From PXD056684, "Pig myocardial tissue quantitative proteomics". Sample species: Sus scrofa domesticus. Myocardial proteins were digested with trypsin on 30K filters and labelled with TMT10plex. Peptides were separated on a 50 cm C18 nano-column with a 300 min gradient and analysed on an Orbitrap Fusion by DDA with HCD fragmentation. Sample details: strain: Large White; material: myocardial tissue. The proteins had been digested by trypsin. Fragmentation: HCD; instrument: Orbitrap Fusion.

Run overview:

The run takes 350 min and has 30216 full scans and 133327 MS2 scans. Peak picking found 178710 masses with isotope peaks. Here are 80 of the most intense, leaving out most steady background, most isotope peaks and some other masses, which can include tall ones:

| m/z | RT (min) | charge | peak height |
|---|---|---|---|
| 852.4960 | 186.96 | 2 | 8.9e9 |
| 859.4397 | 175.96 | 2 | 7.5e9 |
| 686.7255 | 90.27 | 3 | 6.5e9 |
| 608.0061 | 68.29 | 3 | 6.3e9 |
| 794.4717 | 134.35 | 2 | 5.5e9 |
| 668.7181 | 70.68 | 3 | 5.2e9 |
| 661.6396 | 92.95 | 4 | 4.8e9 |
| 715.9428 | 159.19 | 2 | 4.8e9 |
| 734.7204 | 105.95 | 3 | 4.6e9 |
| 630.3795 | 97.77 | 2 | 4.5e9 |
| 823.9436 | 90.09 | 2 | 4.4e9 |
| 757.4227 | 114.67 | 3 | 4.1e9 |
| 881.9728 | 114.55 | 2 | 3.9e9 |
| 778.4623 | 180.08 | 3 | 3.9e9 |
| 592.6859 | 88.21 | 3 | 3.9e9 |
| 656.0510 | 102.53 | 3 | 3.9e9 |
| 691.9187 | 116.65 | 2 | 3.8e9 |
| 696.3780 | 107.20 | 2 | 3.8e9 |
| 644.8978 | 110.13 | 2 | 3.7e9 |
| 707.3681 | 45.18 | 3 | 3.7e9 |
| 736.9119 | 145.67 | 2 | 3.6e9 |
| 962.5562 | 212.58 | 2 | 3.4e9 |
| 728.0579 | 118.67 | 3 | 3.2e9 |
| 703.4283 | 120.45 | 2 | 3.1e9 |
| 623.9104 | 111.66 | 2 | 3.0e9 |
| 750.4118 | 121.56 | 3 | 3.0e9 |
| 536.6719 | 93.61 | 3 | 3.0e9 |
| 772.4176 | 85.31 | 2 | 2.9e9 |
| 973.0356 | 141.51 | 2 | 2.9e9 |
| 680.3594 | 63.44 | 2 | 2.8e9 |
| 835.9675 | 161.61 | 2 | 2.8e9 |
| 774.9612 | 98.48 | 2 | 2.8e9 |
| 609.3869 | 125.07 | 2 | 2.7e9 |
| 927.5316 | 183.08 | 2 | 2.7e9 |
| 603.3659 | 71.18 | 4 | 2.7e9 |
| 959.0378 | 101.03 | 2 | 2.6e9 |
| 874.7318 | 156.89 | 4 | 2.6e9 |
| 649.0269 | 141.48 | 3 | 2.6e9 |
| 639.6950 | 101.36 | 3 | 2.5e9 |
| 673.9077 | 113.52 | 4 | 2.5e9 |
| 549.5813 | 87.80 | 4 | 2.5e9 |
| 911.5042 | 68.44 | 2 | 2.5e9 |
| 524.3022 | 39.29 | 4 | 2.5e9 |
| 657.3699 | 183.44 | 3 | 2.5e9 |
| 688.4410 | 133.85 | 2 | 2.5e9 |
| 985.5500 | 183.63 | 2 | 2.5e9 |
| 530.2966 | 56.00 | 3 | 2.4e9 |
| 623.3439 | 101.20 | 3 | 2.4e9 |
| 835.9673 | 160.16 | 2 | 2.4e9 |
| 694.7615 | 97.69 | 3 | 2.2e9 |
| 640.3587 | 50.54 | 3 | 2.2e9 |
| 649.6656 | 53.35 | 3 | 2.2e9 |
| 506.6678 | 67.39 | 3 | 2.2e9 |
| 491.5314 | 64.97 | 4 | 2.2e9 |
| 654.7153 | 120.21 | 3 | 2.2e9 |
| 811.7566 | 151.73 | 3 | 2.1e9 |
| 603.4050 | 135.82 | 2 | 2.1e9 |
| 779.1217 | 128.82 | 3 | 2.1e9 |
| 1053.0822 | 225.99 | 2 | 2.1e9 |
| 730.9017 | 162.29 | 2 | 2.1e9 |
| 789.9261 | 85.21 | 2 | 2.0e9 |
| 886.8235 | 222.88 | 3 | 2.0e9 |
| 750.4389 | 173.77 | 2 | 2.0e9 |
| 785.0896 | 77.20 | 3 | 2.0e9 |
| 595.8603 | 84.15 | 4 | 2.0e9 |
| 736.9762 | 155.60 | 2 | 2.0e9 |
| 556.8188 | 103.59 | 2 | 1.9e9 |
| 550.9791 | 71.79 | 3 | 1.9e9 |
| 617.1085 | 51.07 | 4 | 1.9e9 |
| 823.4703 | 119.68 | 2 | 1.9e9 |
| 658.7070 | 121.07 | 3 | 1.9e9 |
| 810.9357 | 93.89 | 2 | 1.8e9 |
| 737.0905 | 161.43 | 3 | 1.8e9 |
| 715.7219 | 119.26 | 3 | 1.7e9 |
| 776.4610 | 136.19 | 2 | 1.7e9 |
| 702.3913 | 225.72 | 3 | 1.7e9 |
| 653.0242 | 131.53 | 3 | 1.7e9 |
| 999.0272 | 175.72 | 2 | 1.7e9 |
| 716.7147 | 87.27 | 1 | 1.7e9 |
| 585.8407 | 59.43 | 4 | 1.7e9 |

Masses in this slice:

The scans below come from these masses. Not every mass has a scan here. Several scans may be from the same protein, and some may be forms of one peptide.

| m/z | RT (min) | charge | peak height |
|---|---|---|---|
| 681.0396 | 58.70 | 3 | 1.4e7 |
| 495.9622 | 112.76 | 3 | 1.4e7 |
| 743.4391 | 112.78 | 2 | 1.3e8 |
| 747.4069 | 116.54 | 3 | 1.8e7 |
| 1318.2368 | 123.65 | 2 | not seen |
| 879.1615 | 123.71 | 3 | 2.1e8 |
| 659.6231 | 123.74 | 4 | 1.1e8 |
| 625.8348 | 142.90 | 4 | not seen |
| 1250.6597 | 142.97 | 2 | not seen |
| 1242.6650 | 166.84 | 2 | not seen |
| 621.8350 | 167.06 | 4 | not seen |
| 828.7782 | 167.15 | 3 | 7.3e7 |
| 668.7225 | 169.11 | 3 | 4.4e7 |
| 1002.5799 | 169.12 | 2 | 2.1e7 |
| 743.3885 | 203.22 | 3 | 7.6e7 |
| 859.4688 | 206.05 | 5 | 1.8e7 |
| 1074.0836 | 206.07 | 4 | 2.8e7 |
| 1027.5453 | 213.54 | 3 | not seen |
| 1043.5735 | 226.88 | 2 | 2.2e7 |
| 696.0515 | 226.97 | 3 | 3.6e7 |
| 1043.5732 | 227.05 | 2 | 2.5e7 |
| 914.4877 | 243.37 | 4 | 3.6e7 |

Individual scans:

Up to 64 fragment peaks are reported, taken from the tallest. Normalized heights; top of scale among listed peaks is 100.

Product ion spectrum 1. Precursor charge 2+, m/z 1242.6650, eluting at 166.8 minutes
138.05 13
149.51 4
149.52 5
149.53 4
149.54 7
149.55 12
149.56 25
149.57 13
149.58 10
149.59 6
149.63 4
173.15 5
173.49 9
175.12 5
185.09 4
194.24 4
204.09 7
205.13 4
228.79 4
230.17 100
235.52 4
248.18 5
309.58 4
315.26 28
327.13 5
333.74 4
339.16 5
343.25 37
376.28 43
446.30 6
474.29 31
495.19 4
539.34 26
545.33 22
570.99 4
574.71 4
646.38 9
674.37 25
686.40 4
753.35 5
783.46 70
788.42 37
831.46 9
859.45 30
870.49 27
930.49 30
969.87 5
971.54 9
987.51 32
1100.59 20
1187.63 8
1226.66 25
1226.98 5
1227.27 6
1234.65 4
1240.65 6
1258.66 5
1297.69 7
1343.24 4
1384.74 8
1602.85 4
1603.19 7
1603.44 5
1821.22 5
Sequence: (tmt)-IMAENAAGISAPSATSPFYK(tmt) 99%
Assigned peaks:
mz,ion
376.28,y1 +K(tmt)
539.34,y2 +Y
686.40,y3 +F
783.46,y4 +P
870.49,y5 +S
971.54,y6 +T
1226.66,y9 +PSA
1297.69,y10 +A
1384.74,y11 +S
343.25,b1 +(tmt)-I
474.29,b2 +M
545.33,b3 +A
674.37,b4 +E
788.42,b5 +N
859.45,b6 +A
930.49,b7 +A
987.51,b8 +G
1100.59,b9 +I
1187.63,b10 +S
1258.66,b11 +A
1240.65,b11-H2O
315.26,a1
446.30,a2
646.38,a4
831.46,a6
185.09,internal PS
230.17,tag ion

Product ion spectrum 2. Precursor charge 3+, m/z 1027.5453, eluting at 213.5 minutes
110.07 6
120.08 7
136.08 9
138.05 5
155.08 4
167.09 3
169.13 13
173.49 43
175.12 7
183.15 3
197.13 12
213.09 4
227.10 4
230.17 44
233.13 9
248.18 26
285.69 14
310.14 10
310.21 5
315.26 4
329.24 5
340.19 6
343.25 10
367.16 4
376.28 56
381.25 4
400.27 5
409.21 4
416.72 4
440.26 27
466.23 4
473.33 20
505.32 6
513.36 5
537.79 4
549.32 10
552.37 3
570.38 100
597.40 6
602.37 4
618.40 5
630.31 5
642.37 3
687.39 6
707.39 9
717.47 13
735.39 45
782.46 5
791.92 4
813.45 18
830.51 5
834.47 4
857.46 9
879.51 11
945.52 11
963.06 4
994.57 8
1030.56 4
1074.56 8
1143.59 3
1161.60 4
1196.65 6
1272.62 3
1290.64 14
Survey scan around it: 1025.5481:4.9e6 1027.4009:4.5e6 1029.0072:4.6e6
Sequence: (tmt)-YGVGEPLESEPVLAVDPYGPPDPPK(tmt) 99%
Assigned peaks:
mz,ion
376.28,y1 +K(tmt)
473.33,y2 +P
570.38,y3 +P
285.69,y3++
782.46,y5 +PD
879.51,y6 +P
440.26,y6++
1196.65,y9 +PYG
549.32,b3 +(tmt)-YGV
735.39,b5 +GE
945.52,b7 +PL
1074.56,b8 +E
1161.60,b9 +S
1290.64,b10 +E
552.37,y3-H2O
1143.59,b9-H2O
1272.62,b10-H2O
707.39,a5
155.08,internal GP
169.13,internal PV-CO
197.13,internal PV
213.09,internal DP
227.10,internal EP
310.14,internal PPD
310.21,internal PVL
340.19,internal EPL
367.16,internal GPPD
381.25,internal PVLA
136.08,imm(Y)
230.17,tag ion

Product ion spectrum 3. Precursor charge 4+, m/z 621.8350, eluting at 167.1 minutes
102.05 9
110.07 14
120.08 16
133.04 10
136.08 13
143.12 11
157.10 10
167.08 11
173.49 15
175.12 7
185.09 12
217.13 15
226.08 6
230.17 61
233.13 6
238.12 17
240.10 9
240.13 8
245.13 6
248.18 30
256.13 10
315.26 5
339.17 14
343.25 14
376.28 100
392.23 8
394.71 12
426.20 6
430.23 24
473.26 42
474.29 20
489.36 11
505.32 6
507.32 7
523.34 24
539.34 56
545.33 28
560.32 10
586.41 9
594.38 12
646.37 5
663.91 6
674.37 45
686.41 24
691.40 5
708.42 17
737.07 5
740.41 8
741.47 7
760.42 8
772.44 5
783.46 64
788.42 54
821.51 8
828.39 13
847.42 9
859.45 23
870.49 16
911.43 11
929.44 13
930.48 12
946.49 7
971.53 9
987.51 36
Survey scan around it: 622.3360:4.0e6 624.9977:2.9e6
The same neutral mass as scan 1, at another charge and at about the same time. The peaks in common include scan 1's b7, b8, y1, y2, y3, y4, y5 and y6.
Sequence: (tmt)-IMAENAAGISAPSATSPFYK(tmt) 99%
Assigned peaks:
mz,ion
376.28,y1 +K(tmt)
539.34,y2 +Y
686.41,y3 +F
783.46,y4 +P
392.23,y4++
870.49,y5 +S
971.53,y6 +T
343.25,b1 +(tmt)-I
474.29,b2 +M
545.33,b3 +A
674.37,b4 +E
788.42,b5 +N
859.45,b6 +A
930.48,b7 +A
987.51,b8 +G
740.41,y12-H2O++
315.26,a1
646.37,a4
760.42,a5
157.10,internal PS-CO
167.08,internal PS-H2O
185.09,internal PS
217.13,internal PF-CO
238.12,internal SAP-H2O
245.13,internal PF
256.13,internal SAP
102.05,imm(E)
120.08,imm(F)
136.08,imm(Y)
230.17,tag ion

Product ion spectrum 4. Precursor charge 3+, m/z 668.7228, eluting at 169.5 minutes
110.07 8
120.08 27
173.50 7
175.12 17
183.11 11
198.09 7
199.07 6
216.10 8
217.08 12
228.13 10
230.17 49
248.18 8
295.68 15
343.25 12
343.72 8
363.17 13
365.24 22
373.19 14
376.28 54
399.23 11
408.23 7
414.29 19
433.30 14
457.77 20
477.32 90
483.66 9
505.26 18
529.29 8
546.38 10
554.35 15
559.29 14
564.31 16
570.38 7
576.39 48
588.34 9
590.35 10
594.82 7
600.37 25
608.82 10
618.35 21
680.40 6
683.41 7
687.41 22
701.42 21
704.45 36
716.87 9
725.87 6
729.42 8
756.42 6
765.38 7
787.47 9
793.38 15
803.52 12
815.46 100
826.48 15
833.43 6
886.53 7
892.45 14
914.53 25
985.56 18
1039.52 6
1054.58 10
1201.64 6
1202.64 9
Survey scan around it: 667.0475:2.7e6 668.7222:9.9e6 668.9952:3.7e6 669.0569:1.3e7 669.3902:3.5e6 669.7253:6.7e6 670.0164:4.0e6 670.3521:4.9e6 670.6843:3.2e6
Sequence: (tmt)-LAWTNVASEVQVTK(tmt) 99%
Assigned peaks:
mz,ion
376.28,y1 +K(tmt)
477.32,y2 +T
576.39,y3 +V
704.45,y4 +Q
803.52,y5 +V
343.25,b1 +(tmt)-L
414.29,b2 +A
600.37,b3 +W
701.42,b4 +T
815.46,b5 +N
914.53,b6 +V
985.56,b7 +A
1201.64,b9 +SE
343.72,y4-H2O++
683.41,b4-H2O
1054.58,b8-H2O
787.47,a5
886.53,a6
198.09,internal TN-H2O
199.07,internal SE-H2O
216.10,internal TN
217.08,internal SE
228.13,internal VQ
230.17,tag ion
1202.64,b9 isotope

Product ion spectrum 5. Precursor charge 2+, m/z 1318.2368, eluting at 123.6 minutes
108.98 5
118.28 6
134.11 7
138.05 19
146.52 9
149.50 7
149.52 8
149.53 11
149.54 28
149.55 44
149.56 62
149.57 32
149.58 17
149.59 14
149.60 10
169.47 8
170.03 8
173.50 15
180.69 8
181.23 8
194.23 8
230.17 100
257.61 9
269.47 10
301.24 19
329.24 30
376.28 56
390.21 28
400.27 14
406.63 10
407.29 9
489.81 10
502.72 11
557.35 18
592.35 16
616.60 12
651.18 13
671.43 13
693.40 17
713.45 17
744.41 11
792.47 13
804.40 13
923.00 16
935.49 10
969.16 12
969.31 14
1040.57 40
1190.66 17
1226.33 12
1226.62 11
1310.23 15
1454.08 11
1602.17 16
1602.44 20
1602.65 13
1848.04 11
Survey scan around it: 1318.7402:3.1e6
Sequence: (tmt)-VLDRPGPPEGPLAVSEVTSEK(tmt) 90%
Assigned peaks:
mz,ion
376.28,y1 +K(tmt)
592.35,y3 +SE
693.40,y4 +T
792.47,y5 +V
329.24,b1 +(tmt)-V
557.35,b3 +LD
713.45,b4 +R
301.24,a1
230.17,tag ion

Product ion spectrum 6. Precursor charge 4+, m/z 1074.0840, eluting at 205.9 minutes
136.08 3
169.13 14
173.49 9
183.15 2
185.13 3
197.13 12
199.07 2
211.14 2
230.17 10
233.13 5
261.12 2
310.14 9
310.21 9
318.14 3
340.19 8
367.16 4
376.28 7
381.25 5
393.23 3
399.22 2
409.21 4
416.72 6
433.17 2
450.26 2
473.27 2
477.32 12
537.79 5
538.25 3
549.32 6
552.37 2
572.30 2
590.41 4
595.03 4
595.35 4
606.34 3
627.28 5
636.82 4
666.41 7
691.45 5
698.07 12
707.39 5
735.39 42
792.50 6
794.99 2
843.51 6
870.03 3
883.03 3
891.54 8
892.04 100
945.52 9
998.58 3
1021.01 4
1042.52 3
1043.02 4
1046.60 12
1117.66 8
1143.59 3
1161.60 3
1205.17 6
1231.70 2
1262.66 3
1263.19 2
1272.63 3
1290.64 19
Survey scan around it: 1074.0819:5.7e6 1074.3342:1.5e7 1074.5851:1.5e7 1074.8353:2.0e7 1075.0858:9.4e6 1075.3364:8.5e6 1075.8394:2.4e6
Compared with scan 2, this peptide measures about 1212.69 Da heavier. Shared peaks include that scan's b3, b5, b7, b9, b10 and y1. Moved by the same mass, divided by the ion's charge: scan 2's y3++ to 892.04 (y12++ here), y6++ to 1046.60 (y15++ here).
Sequence: (tmt)-YGVGEPLESEPVLAVDPYGPPDPPK(tmt)NPEVTTITK(tmt) 99%
Assigned peaks:
mz,ion
376.28,y1 +K(tmt)
477.32,y2 +T
590.41,y3 +I
691.45,y4 +T
792.50,y5 +T
1117.66,y8 +PEV
1231.70,y9 +N
794.99,y10++ +K(tmt)
843.51,y11++ +P
892.04,y12++ +P
595.03,y12+++
1046.60,y15++ +PPD
698.07,y15+++
1205.17,y18++ +PYG
393.23,b1 +(tmt)-Y
450.26,b2 +G
549.32,b3 +V
606.34,b4 +G
735.39,b5 +E
945.52,b7 +PL
1161.60,b9 +ES
1290.64,b10 +E
883.03,y12-H2O++
1143.59,b9-H2O
1272.63,b10-H2O
707.39,a5
169.13,internal PV-CO
183.15,internal PL-CO
185.13,internal LA
197.13,internal PV
211.14,internal PL
233.13,internal PY-CO
261.12,internal PY
310.14,internal PPD
310.21,internal PVL
318.14,internal PYG
340.19,internal EPL
367.16,internal GPPD
381.25,internal PVLA
399.22,internal LAVD
433.17,internal DPYG
552.37,internal PPK(tmt)
627.28,internal PYGPPD
666.41,internal PPK(tmt)N
136.08,imm(Y)
230.17,tag ion

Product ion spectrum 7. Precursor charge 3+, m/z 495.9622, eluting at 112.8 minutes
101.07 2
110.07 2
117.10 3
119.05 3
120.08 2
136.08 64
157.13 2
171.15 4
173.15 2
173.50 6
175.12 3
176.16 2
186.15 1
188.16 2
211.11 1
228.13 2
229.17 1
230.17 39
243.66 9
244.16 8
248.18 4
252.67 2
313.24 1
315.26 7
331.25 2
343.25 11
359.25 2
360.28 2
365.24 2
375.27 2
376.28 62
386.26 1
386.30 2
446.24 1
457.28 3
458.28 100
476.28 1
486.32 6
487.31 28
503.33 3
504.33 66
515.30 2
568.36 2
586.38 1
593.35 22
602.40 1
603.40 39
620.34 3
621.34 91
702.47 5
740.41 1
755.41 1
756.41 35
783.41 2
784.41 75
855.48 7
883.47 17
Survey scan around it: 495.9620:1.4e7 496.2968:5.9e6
Sequence: (tmt)-IDYYVVQK(tmt) 99%
Assigned peaks:
mz,ion
376.28,y1 +K(tmt)
504.33,y2 +Q
252.67,y2++
603.40,y3 +V
702.47,y4 +V
343.25,b1 +(tmt)-I
458.28,b2 +D
621.34,b3 +Y
784.41,b4 +Y
883.47,b5 +V
359.25,y1-NH3
486.32,y2-H2O
487.31,y2-NH3
244.16,y2-NH3++
586.38,y3-NH3
315.26,a1
593.35,a3
756.41,a4
855.48,a5
228.13,internal VQ
101.07,imm(Q)
136.08,imm(Y)
230.17,tag ion

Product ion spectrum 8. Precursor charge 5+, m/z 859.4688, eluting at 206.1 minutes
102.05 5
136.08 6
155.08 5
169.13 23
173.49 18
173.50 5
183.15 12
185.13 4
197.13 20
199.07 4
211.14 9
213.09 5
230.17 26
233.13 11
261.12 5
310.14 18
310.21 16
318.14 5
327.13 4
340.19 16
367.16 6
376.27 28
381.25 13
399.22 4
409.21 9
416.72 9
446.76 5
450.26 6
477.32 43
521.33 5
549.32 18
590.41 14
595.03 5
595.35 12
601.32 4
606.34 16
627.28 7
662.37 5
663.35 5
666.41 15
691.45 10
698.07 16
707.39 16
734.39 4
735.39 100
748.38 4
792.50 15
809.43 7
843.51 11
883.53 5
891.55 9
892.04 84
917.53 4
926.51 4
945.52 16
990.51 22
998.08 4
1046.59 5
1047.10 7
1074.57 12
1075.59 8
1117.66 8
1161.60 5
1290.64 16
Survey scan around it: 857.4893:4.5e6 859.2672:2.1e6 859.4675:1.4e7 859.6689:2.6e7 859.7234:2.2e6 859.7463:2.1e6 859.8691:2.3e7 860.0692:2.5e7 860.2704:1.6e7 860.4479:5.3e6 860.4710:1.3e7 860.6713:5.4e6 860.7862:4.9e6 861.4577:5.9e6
The same neutral mass as scan 6, in a different charge state and at about the same time. The peaks in common include that scan's y4, y5, y8, y11++, y12++, y12+++, y15++ and y15+++.
Sequence: (tmt)-YGVGEPLESEPVLAVDPYGPPDPPK(tmt)NPEVTTITK(tmt) 99%
Assigned peaks:
mz,ion
376.27,y1 +K(tmt)
477.32,y2 +T
590.41,y3 +I
691.45,y4 +T
792.50,y5 +T
1117.66,y8 +PEV
843.51,y11++ +PK(tmt)N
892.04,y12++ +P
595.03,y12+++
998.08,y14++ +PD
1046.59,y15++ +P
698.07,y15+++
450.26,b2 +(tmt)-YG
549.32,b3 +V
606.34,b4 +G
735.39,b5 +E
945.52,b7 +PL
1074.57,b8 +E
1161.60,b9 +S
1290.64,b10 +E
883.53,y12-NH3++
521.33,a3
707.39,a5
917.53,a7
155.08,internal GP
169.13,internal PV-CO
183.15,internal PL-CO
185.13,internal LA
197.13,internal PV
211.14,internal PL
213.09,internal DP
233.13,internal PY-CO
261.12,internal PY
310.14,internal PPD
310.21,internal PVL
318.14,internal PYG
340.19,internal EPL
367.16,internal GPPD
381.25,internal PVLA
399.22,internal LAVD
627.28,internal PYGPPD
666.41,internal PPK(tmt)N
102.05,imm(E)
136.08,imm(Y)
230.17,tag ion
1047.10,y15++ isotope

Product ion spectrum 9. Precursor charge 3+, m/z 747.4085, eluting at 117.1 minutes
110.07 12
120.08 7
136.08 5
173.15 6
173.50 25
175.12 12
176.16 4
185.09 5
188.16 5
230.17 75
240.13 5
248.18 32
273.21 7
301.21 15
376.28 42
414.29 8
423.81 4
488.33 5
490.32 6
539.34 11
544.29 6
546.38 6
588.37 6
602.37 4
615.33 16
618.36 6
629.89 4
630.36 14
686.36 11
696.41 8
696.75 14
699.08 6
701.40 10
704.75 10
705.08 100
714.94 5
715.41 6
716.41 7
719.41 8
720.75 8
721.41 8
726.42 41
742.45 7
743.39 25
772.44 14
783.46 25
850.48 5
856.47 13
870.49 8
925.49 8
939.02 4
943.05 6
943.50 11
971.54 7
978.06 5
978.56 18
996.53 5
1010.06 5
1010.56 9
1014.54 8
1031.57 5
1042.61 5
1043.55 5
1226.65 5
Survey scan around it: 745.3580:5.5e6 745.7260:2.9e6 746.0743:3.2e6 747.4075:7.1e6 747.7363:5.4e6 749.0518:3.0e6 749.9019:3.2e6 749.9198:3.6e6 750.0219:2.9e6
Against scan 3, this peptide measures about 244.11 Da lighter. Shared peaks include that scan's y1, y2, y4, y5 and y6. Moved by the same mass: scan 3's b7 to 686.36 (b5 here), b8 to 743.39 (b6 here).
Sequence: (tmt)-AENAAGISAPSATSPFYK(tmt) 90%
Assigned peaks:
mz,ion
376.28,y1 +K(tmt)
539.34,y2 +Y
783.46,y4 +PF
870.49,y5 +S
971.54,y6 +T
1226.65,y9 +PSA
301.21,b1 +(tmt)-A
544.29,b3 +EN
615.33,b4 +A
686.36,b5 +A
743.39,b6 +G
856.47,b7 +I
943.50,b8 +S
1014.54,b9 +A
925.49,b8-H2O
996.53,b9-H2O
273.21,a1
120.08,imm(F)
136.08,imm(Y)
230.17,tag ion

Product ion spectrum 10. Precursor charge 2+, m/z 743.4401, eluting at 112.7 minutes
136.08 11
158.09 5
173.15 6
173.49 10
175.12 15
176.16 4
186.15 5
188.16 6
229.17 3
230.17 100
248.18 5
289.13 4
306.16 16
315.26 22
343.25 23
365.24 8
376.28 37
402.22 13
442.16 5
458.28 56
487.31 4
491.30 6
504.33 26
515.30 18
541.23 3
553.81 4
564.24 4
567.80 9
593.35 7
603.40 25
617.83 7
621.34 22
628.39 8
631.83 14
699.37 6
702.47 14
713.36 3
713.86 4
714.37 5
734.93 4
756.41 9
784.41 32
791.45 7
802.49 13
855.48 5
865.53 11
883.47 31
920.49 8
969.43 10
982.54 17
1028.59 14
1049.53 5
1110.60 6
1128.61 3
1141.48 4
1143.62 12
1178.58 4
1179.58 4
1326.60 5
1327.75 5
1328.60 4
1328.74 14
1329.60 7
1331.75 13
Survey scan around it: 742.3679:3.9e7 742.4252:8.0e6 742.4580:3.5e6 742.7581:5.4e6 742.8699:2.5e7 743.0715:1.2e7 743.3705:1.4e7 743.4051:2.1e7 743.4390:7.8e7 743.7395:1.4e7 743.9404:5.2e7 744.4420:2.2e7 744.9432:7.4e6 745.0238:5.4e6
The same neutral mass as scan 7, in a different charge state and at about the same time. Recurring here: that scan's b2, b3, b4, b5, y1, y2, y3 and y4.
Sequence: (tmt)-IDYYVVQK(tmt) 99%
Assigned peaks:
mz,ion
376.28,y1 +K(tmt)
504.33,y2 +Q
603.40,y3 +V
702.47,y4 +V
865.53,y5 +Y
1028.59,y6 +Y
1143.62,y7 +D
343.25,b1 +(tmt)-I
458.28,b2 +D
621.34,b3 +Y
784.41,b4 +Y
883.47,b5 +V
982.54,b6 +V
1110.60,b7 +Q
487.31,y2-NH3
315.26,a1
593.35,a3
756.41,a4
855.48,a5
734.93,prec-NH3++
442.16,internal DYY
541.23,internal DYYV
136.08,imm(Y)
230.17,tag ion
Probably co-isolated: (tmt)-LGDLYEEEMR, 2+, precursor 742.37. Ions: y1 175.12, y2 306.16, b3 515.30, y4 564.24, b4 628.39, b5 791.45, b6 920.49, y7 969.43, b7 1049.53, y9 1141.48, b8 1178.58

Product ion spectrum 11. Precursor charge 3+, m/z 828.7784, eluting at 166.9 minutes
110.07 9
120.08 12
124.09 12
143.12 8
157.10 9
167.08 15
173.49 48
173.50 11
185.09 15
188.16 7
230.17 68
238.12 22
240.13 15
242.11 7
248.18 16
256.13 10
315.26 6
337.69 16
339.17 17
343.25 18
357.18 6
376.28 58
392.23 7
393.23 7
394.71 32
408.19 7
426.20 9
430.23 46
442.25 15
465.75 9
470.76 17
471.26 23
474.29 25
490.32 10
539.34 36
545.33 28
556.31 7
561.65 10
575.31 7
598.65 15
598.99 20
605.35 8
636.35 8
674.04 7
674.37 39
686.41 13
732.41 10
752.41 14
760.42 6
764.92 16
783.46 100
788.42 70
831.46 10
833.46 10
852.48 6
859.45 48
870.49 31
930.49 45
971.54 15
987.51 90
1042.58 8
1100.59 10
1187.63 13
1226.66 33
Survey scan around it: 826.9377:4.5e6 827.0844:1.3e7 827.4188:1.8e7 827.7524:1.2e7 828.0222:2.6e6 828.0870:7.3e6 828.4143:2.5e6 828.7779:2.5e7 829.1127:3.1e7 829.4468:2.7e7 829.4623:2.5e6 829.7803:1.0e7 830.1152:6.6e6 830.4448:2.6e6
Same neutral mass as scan 1, at another charge and at about the same time. The peaks in common include that scan's b10, y1, y2, y3, y4, y5, y6 and y9.
Sequence: (tmt)-IMAENAAGISAPSATSPFYK(tmt) 99%
Assigned peaks:
mz,ion
376.28,y1 +K(tmt)
539.34,y2 +Y
686.41,y3 +F
783.46,y4 +P
392.23,y4++
870.49,y5 +S
971.54,y6 +T
1042.58,y7 +A
1226.66,y9 +PS
343.25,b1 +(tmt)-I
474.29,b2 +M
545.33,b3 +A
674.37,b4 +E
788.42,b5 +N
859.45,b6 +A
930.49,b7 +A
987.51,b8 +G
1100.59,b9 +I
1187.63,b10 +S
852.48,y5-H2O
556.31,y8-H2O++
315.26,a1
760.42,a5
831.46,a6
157.10,internal PS-CO
167.08,internal PS-H2O
185.09,internal PS
238.12,internal SAP-H2O
256.13,internal SAP
357.18,internal PSAT
120.08,imm(F)
230.17,tag ion

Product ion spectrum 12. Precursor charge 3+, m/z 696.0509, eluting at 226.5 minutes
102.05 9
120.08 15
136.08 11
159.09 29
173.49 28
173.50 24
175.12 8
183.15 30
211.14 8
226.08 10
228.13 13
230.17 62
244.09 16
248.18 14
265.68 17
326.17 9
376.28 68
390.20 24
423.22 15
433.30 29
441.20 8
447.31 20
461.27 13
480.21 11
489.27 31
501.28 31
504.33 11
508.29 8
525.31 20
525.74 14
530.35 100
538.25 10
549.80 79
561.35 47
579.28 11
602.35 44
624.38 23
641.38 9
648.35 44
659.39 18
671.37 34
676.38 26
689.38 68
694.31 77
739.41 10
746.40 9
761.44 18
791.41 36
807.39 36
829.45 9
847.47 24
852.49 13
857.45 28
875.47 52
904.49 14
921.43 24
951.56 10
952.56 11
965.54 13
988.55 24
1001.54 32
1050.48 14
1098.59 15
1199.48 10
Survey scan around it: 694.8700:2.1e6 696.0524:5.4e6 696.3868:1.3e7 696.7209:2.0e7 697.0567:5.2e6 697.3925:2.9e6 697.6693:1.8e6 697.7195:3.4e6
Sequence: (tmt)-C(cam)VLSWLPPLDDGGAK(tmt) 99%
Assigned peaks:
mz,ion
376.28,y1 +K(tmt)
447.31,y2 +A
504.33,y3 +G
561.35,y4 +G
676.38,y5 +D
791.41,y6 +D
904.49,y7 +L
1001.54,y8 +P
501.28,y8++
1098.59,y9 +P
549.80,y9++
390.20,b1 +(tmt)-C(cam)
489.27,b2 +V
602.35,b3 +L
689.38,b4 +S
875.47,b5 +W
988.55,b6 +L
671.37,b4-H2O
857.45,b5-H2O
461.27,a2
847.47,a5
183.15,internal LP-CO
211.14,internal LP
326.17,internal PLD
423.22,internal PPLD
441.20,internal PLDD
538.25,internal PPLDD
159.09,imm(W)
230.17,tag ion

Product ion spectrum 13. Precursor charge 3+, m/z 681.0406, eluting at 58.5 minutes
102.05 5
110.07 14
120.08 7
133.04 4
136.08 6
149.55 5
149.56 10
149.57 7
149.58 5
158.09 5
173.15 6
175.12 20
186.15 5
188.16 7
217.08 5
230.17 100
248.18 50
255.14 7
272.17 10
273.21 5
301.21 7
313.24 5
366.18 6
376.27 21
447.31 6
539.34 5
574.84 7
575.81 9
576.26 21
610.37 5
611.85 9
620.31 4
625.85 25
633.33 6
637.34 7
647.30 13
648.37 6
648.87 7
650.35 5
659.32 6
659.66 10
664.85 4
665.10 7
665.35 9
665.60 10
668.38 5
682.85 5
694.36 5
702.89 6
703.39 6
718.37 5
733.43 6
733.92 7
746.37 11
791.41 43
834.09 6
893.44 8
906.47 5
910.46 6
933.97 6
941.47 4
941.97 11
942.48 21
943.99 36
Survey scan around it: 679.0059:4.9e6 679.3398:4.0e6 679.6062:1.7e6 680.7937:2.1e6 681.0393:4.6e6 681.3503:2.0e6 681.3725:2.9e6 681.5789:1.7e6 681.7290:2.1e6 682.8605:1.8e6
Sequence: (tmt)-AC(cam)DAVFK(tmt)PGPPGNPR 99%
Assigned peaks:
mz,ion
175.12,y1 +R
272.17,y2 +P
637.34,y6
694.36,y7 +G
791.41,y8 +P
574.84,y9++ +K(tmt)
733.43,y12++ +AVF
301.21,b1 +(tmt)-A
576.26,b3 +C(cam)D
647.30,b4 +A
746.37,b5 +V
893.44,b6 +F
625.85,b7++ +K(tmt)
702.89,b9++ +PG
158.09,y1-NH3
255.14,y2-NH3
620.31,y6-NH3
273.21,a1
718.37,a5
366.18,internal PPGN
120.08,imm(F)
133.04,imm(C(cam))
230.17,tag ion
703.39,b9++ isotope
733.92,y12++ isotope

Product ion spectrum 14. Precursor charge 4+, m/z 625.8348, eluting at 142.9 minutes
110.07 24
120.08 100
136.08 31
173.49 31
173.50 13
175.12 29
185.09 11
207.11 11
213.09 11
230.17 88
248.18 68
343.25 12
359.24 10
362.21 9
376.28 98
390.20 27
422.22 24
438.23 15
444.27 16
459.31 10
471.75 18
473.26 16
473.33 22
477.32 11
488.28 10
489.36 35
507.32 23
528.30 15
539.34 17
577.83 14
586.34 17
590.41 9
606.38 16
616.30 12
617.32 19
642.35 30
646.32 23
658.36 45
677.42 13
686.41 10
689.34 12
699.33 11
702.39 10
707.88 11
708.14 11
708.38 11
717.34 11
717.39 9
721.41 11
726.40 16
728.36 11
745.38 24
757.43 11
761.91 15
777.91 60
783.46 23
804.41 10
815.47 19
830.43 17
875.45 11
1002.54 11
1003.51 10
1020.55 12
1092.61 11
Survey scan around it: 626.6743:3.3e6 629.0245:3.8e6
Compared with scan 1, the neutral mass is about 15.99 Da heavier. Recurring here: that scan's b1, y1, y2, y3 and y4. Shifted by that mass: scan 1's b5 to 804.41, b6 to 875.45, b8 to 1003.51.
Sequence: (tmt)-IM(ox)AENAAGISAPSATSPFYK(tmt) 90%
Assigned peaks:
mz,ion
376.28,y1 +K(tmt)
539.34,y2 +Y
686.41,y3 +F
783.46,y4 +P
777.91,y13++
343.25,b1 +(tmt)-I
804.41,b5
875.45,b6 +A
1003.51,b8 +AG
120.08,imm(F)
136.08,imm(Y)
230.17,tag ion

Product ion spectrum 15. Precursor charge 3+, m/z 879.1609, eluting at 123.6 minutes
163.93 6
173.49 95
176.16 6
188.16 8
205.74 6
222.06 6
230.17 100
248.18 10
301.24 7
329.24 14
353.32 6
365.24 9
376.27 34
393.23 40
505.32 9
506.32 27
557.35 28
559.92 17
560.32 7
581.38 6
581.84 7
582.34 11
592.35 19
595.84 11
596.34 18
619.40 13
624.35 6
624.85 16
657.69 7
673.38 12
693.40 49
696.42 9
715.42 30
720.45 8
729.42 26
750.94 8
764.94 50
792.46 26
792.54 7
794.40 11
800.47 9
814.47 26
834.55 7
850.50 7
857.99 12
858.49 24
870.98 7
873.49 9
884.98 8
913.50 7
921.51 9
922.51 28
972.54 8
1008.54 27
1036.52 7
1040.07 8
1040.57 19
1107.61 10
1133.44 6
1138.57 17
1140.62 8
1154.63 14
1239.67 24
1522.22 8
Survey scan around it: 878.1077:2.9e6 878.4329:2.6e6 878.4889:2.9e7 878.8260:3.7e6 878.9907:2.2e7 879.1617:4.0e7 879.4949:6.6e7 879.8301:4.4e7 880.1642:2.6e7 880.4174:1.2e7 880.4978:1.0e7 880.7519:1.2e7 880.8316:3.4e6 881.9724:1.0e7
Same neutral mass as scan 5, at another charge and at about the same time. The peaks in common include that scan's b1, b3, y1, y3, y4 and y5.
Sequence: (tmt)-VLDRPGPPEGPLAVSEVTSEK(tmt) 99%
Assigned peaks:
mz,ion
376.27,y1 +K(tmt)
505.32,y2 +E
592.35,y3 +S
693.40,y4 +T
792.46,y5 +V
921.51,y6 +E
1008.54,y7 +S
1107.61,y8 +V
884.98,y15++
1040.07,y18++ +RPG
329.24,b1 +(tmt)-V
557.35,b3 +LD
595.84,b9++
624.35,b10++ +G
729.42,b12++ +PL
764.94,b13++ +A
814.47,b14++ +V
857.99,b15++ +S
922.51,b16++ +E
696.42,b4-NH3
850.50,b6-NH3
301.24,a1
873.49,prec-NH3+++
230.17,tag ion
1040.57,y18++ isotope

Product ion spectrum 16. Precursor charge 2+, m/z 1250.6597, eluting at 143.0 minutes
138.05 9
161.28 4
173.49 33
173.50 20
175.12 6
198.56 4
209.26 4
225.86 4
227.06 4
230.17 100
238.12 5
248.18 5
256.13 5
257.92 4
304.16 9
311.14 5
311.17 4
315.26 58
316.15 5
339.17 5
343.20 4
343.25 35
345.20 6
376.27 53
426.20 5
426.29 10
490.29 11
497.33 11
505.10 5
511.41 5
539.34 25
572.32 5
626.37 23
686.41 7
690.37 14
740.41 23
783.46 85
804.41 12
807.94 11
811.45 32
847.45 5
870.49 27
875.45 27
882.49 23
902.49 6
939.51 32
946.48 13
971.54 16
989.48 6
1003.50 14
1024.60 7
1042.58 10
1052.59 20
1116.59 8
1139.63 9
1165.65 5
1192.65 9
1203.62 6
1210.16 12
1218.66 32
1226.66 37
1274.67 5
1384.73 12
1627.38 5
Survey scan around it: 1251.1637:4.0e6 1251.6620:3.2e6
Same neutral mass as scan 14, in a different charge state and at about the same time. Recurring here: scan 14's b1, b5, b6, b8, y1, y2, y3 and y4.
Sequence: (tmt)-IM(ox)AENAAGISAPSATSPFYK(tmt) 99%
Assigned peaks:
mz,ion
376.27,y1 +K(tmt)
539.34,y2 +Y
686.41,y3 +F
783.46,y4 +P
870.49,y5 +S
971.54,y6 +T
1042.58,y7 +A
1226.66,y9 +PS
1384.73,y11 +SA
343.25,b1 +(tmt)-I
490.29,b2 +M(ox)
690.37,b4 +AE
804.41,b5 +N
875.45,b6 +A
946.48,b7 +A
1003.50,b8 +G
1116.59,b9 +I
1203.62,b10 +S
1274.67,b11 +A
426.29,b2-CH4SO
497.33,b3-CH4SO
626.37,b4-CH4SO
740.41,b5-CH4SO
811.45,b6-CH4SO
882.49,b7-CH4SO
939.51,b8-CH4SO
1052.59,b9-CH4SO
315.26,a1
1218.66,prec-CH4SO++
238.12,internal SAP-H2O
256.13,internal SAP
230.17,tag ion

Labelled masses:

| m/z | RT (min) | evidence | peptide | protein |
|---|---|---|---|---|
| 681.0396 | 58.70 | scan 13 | (tmt)-AC(cam)DAVFK(tmt)PGPPGNPR | Titin (A0A8D1CN76) |
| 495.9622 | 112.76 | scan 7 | (tmt)-IDYYVVQK(tmt) | Titin (A0A8D1CN76) |
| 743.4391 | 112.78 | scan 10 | (tmt)-IDYYVVQK(tmt) | Titin (A0A8D1CN76) |
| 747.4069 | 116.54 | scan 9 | (tmt)-AENAAGISAPSATSPFYK(tmt) | Titin (A0A8D1CN76) |
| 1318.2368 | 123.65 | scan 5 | (tmt)-VLDRPGPPEGPLAVSEVTSEK(tmt) | Titin (A0A8D1CN76) |
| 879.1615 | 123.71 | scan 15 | (tmt)-VLDRPGPPEGPLAVSEVTSEK(tmt) | Titin (A0A8D1CN76) |
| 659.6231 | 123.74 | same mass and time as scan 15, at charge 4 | (tmt)-VLDRPGPPEGPLAVSEVTSEK(tmt) | Titin (A0A8D1CN76) |
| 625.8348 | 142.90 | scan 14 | (tmt)-IM(ox)AENAAGISAPSATSPFYK(tmt) | Titin (A0A8D1CN76) |
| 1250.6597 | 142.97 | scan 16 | (tmt)-IM(ox)AENAAGISAPSATSPFYK(tmt) | Titin (A0A8D1CN76) |
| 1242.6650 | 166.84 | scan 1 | (tmt)-IMAENAAGISAPSATSPFYK(tmt) | Titin (A0A8D1CN76) |
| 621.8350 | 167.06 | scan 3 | (tmt)-IMAENAAGISAPSATSPFYK(tmt) | Titin (A0A8D1CN76) |
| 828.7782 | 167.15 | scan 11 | (tmt)-IMAENAAGISAPSATSPFYK(tmt) | Titin (A0A8D1CN76) |
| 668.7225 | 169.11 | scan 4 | (tmt)-LAWTNVASEVQVTK(tmt) | Titin (A0A8D1CN76) |
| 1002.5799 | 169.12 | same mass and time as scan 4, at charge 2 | (tmt)-LAWTNVASEVQVTK(tmt) | Titin (A0A8D1CN76) |
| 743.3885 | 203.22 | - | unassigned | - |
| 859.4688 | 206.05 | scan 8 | (tmt)-YGVGEPLESEPVLAVDPYGPPDPPK(tmt)NPEVTTITK(tmt) | Titin (A0A8D1CN76) |
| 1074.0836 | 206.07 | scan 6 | (tmt)-YGVGEPLESEPVLAVDPYGPPDPPK(tmt)NPEVTTITK(tmt) | Titin (A0A8D1CN76) |
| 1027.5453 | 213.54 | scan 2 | (tmt)-YGVGEPLESEPVLAVDPYGPPDPPK(tmt) | Titin (A0A8D1CN76) |
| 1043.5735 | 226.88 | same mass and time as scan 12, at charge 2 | (tmt)-C(cam)VLSWLPPLDDGGAK(tmt) | Titin (A0A8D1CN76) |
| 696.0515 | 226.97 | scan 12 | (tmt)-C(cam)VLSWLPPLDDGGAK(tmt) | Titin (A0A8D1CN76) |
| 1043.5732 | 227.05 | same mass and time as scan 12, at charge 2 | (tmt)-C(cam)VLSWLPPLDDGGAK(tmt) | Titin (A0A8D1CN76) |
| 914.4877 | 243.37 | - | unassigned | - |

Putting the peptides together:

- Scans 1, 2, 3, 4, 5, 6, 7, 8, 9, 10, 11, 12, 13, 14, 15 and 16: 9 peptides of Titin (A0A8D1CN76). These scans cover residues 15148-15191, 15197-15210, 15232-15265 and 15326-15360 of its 27023 residues.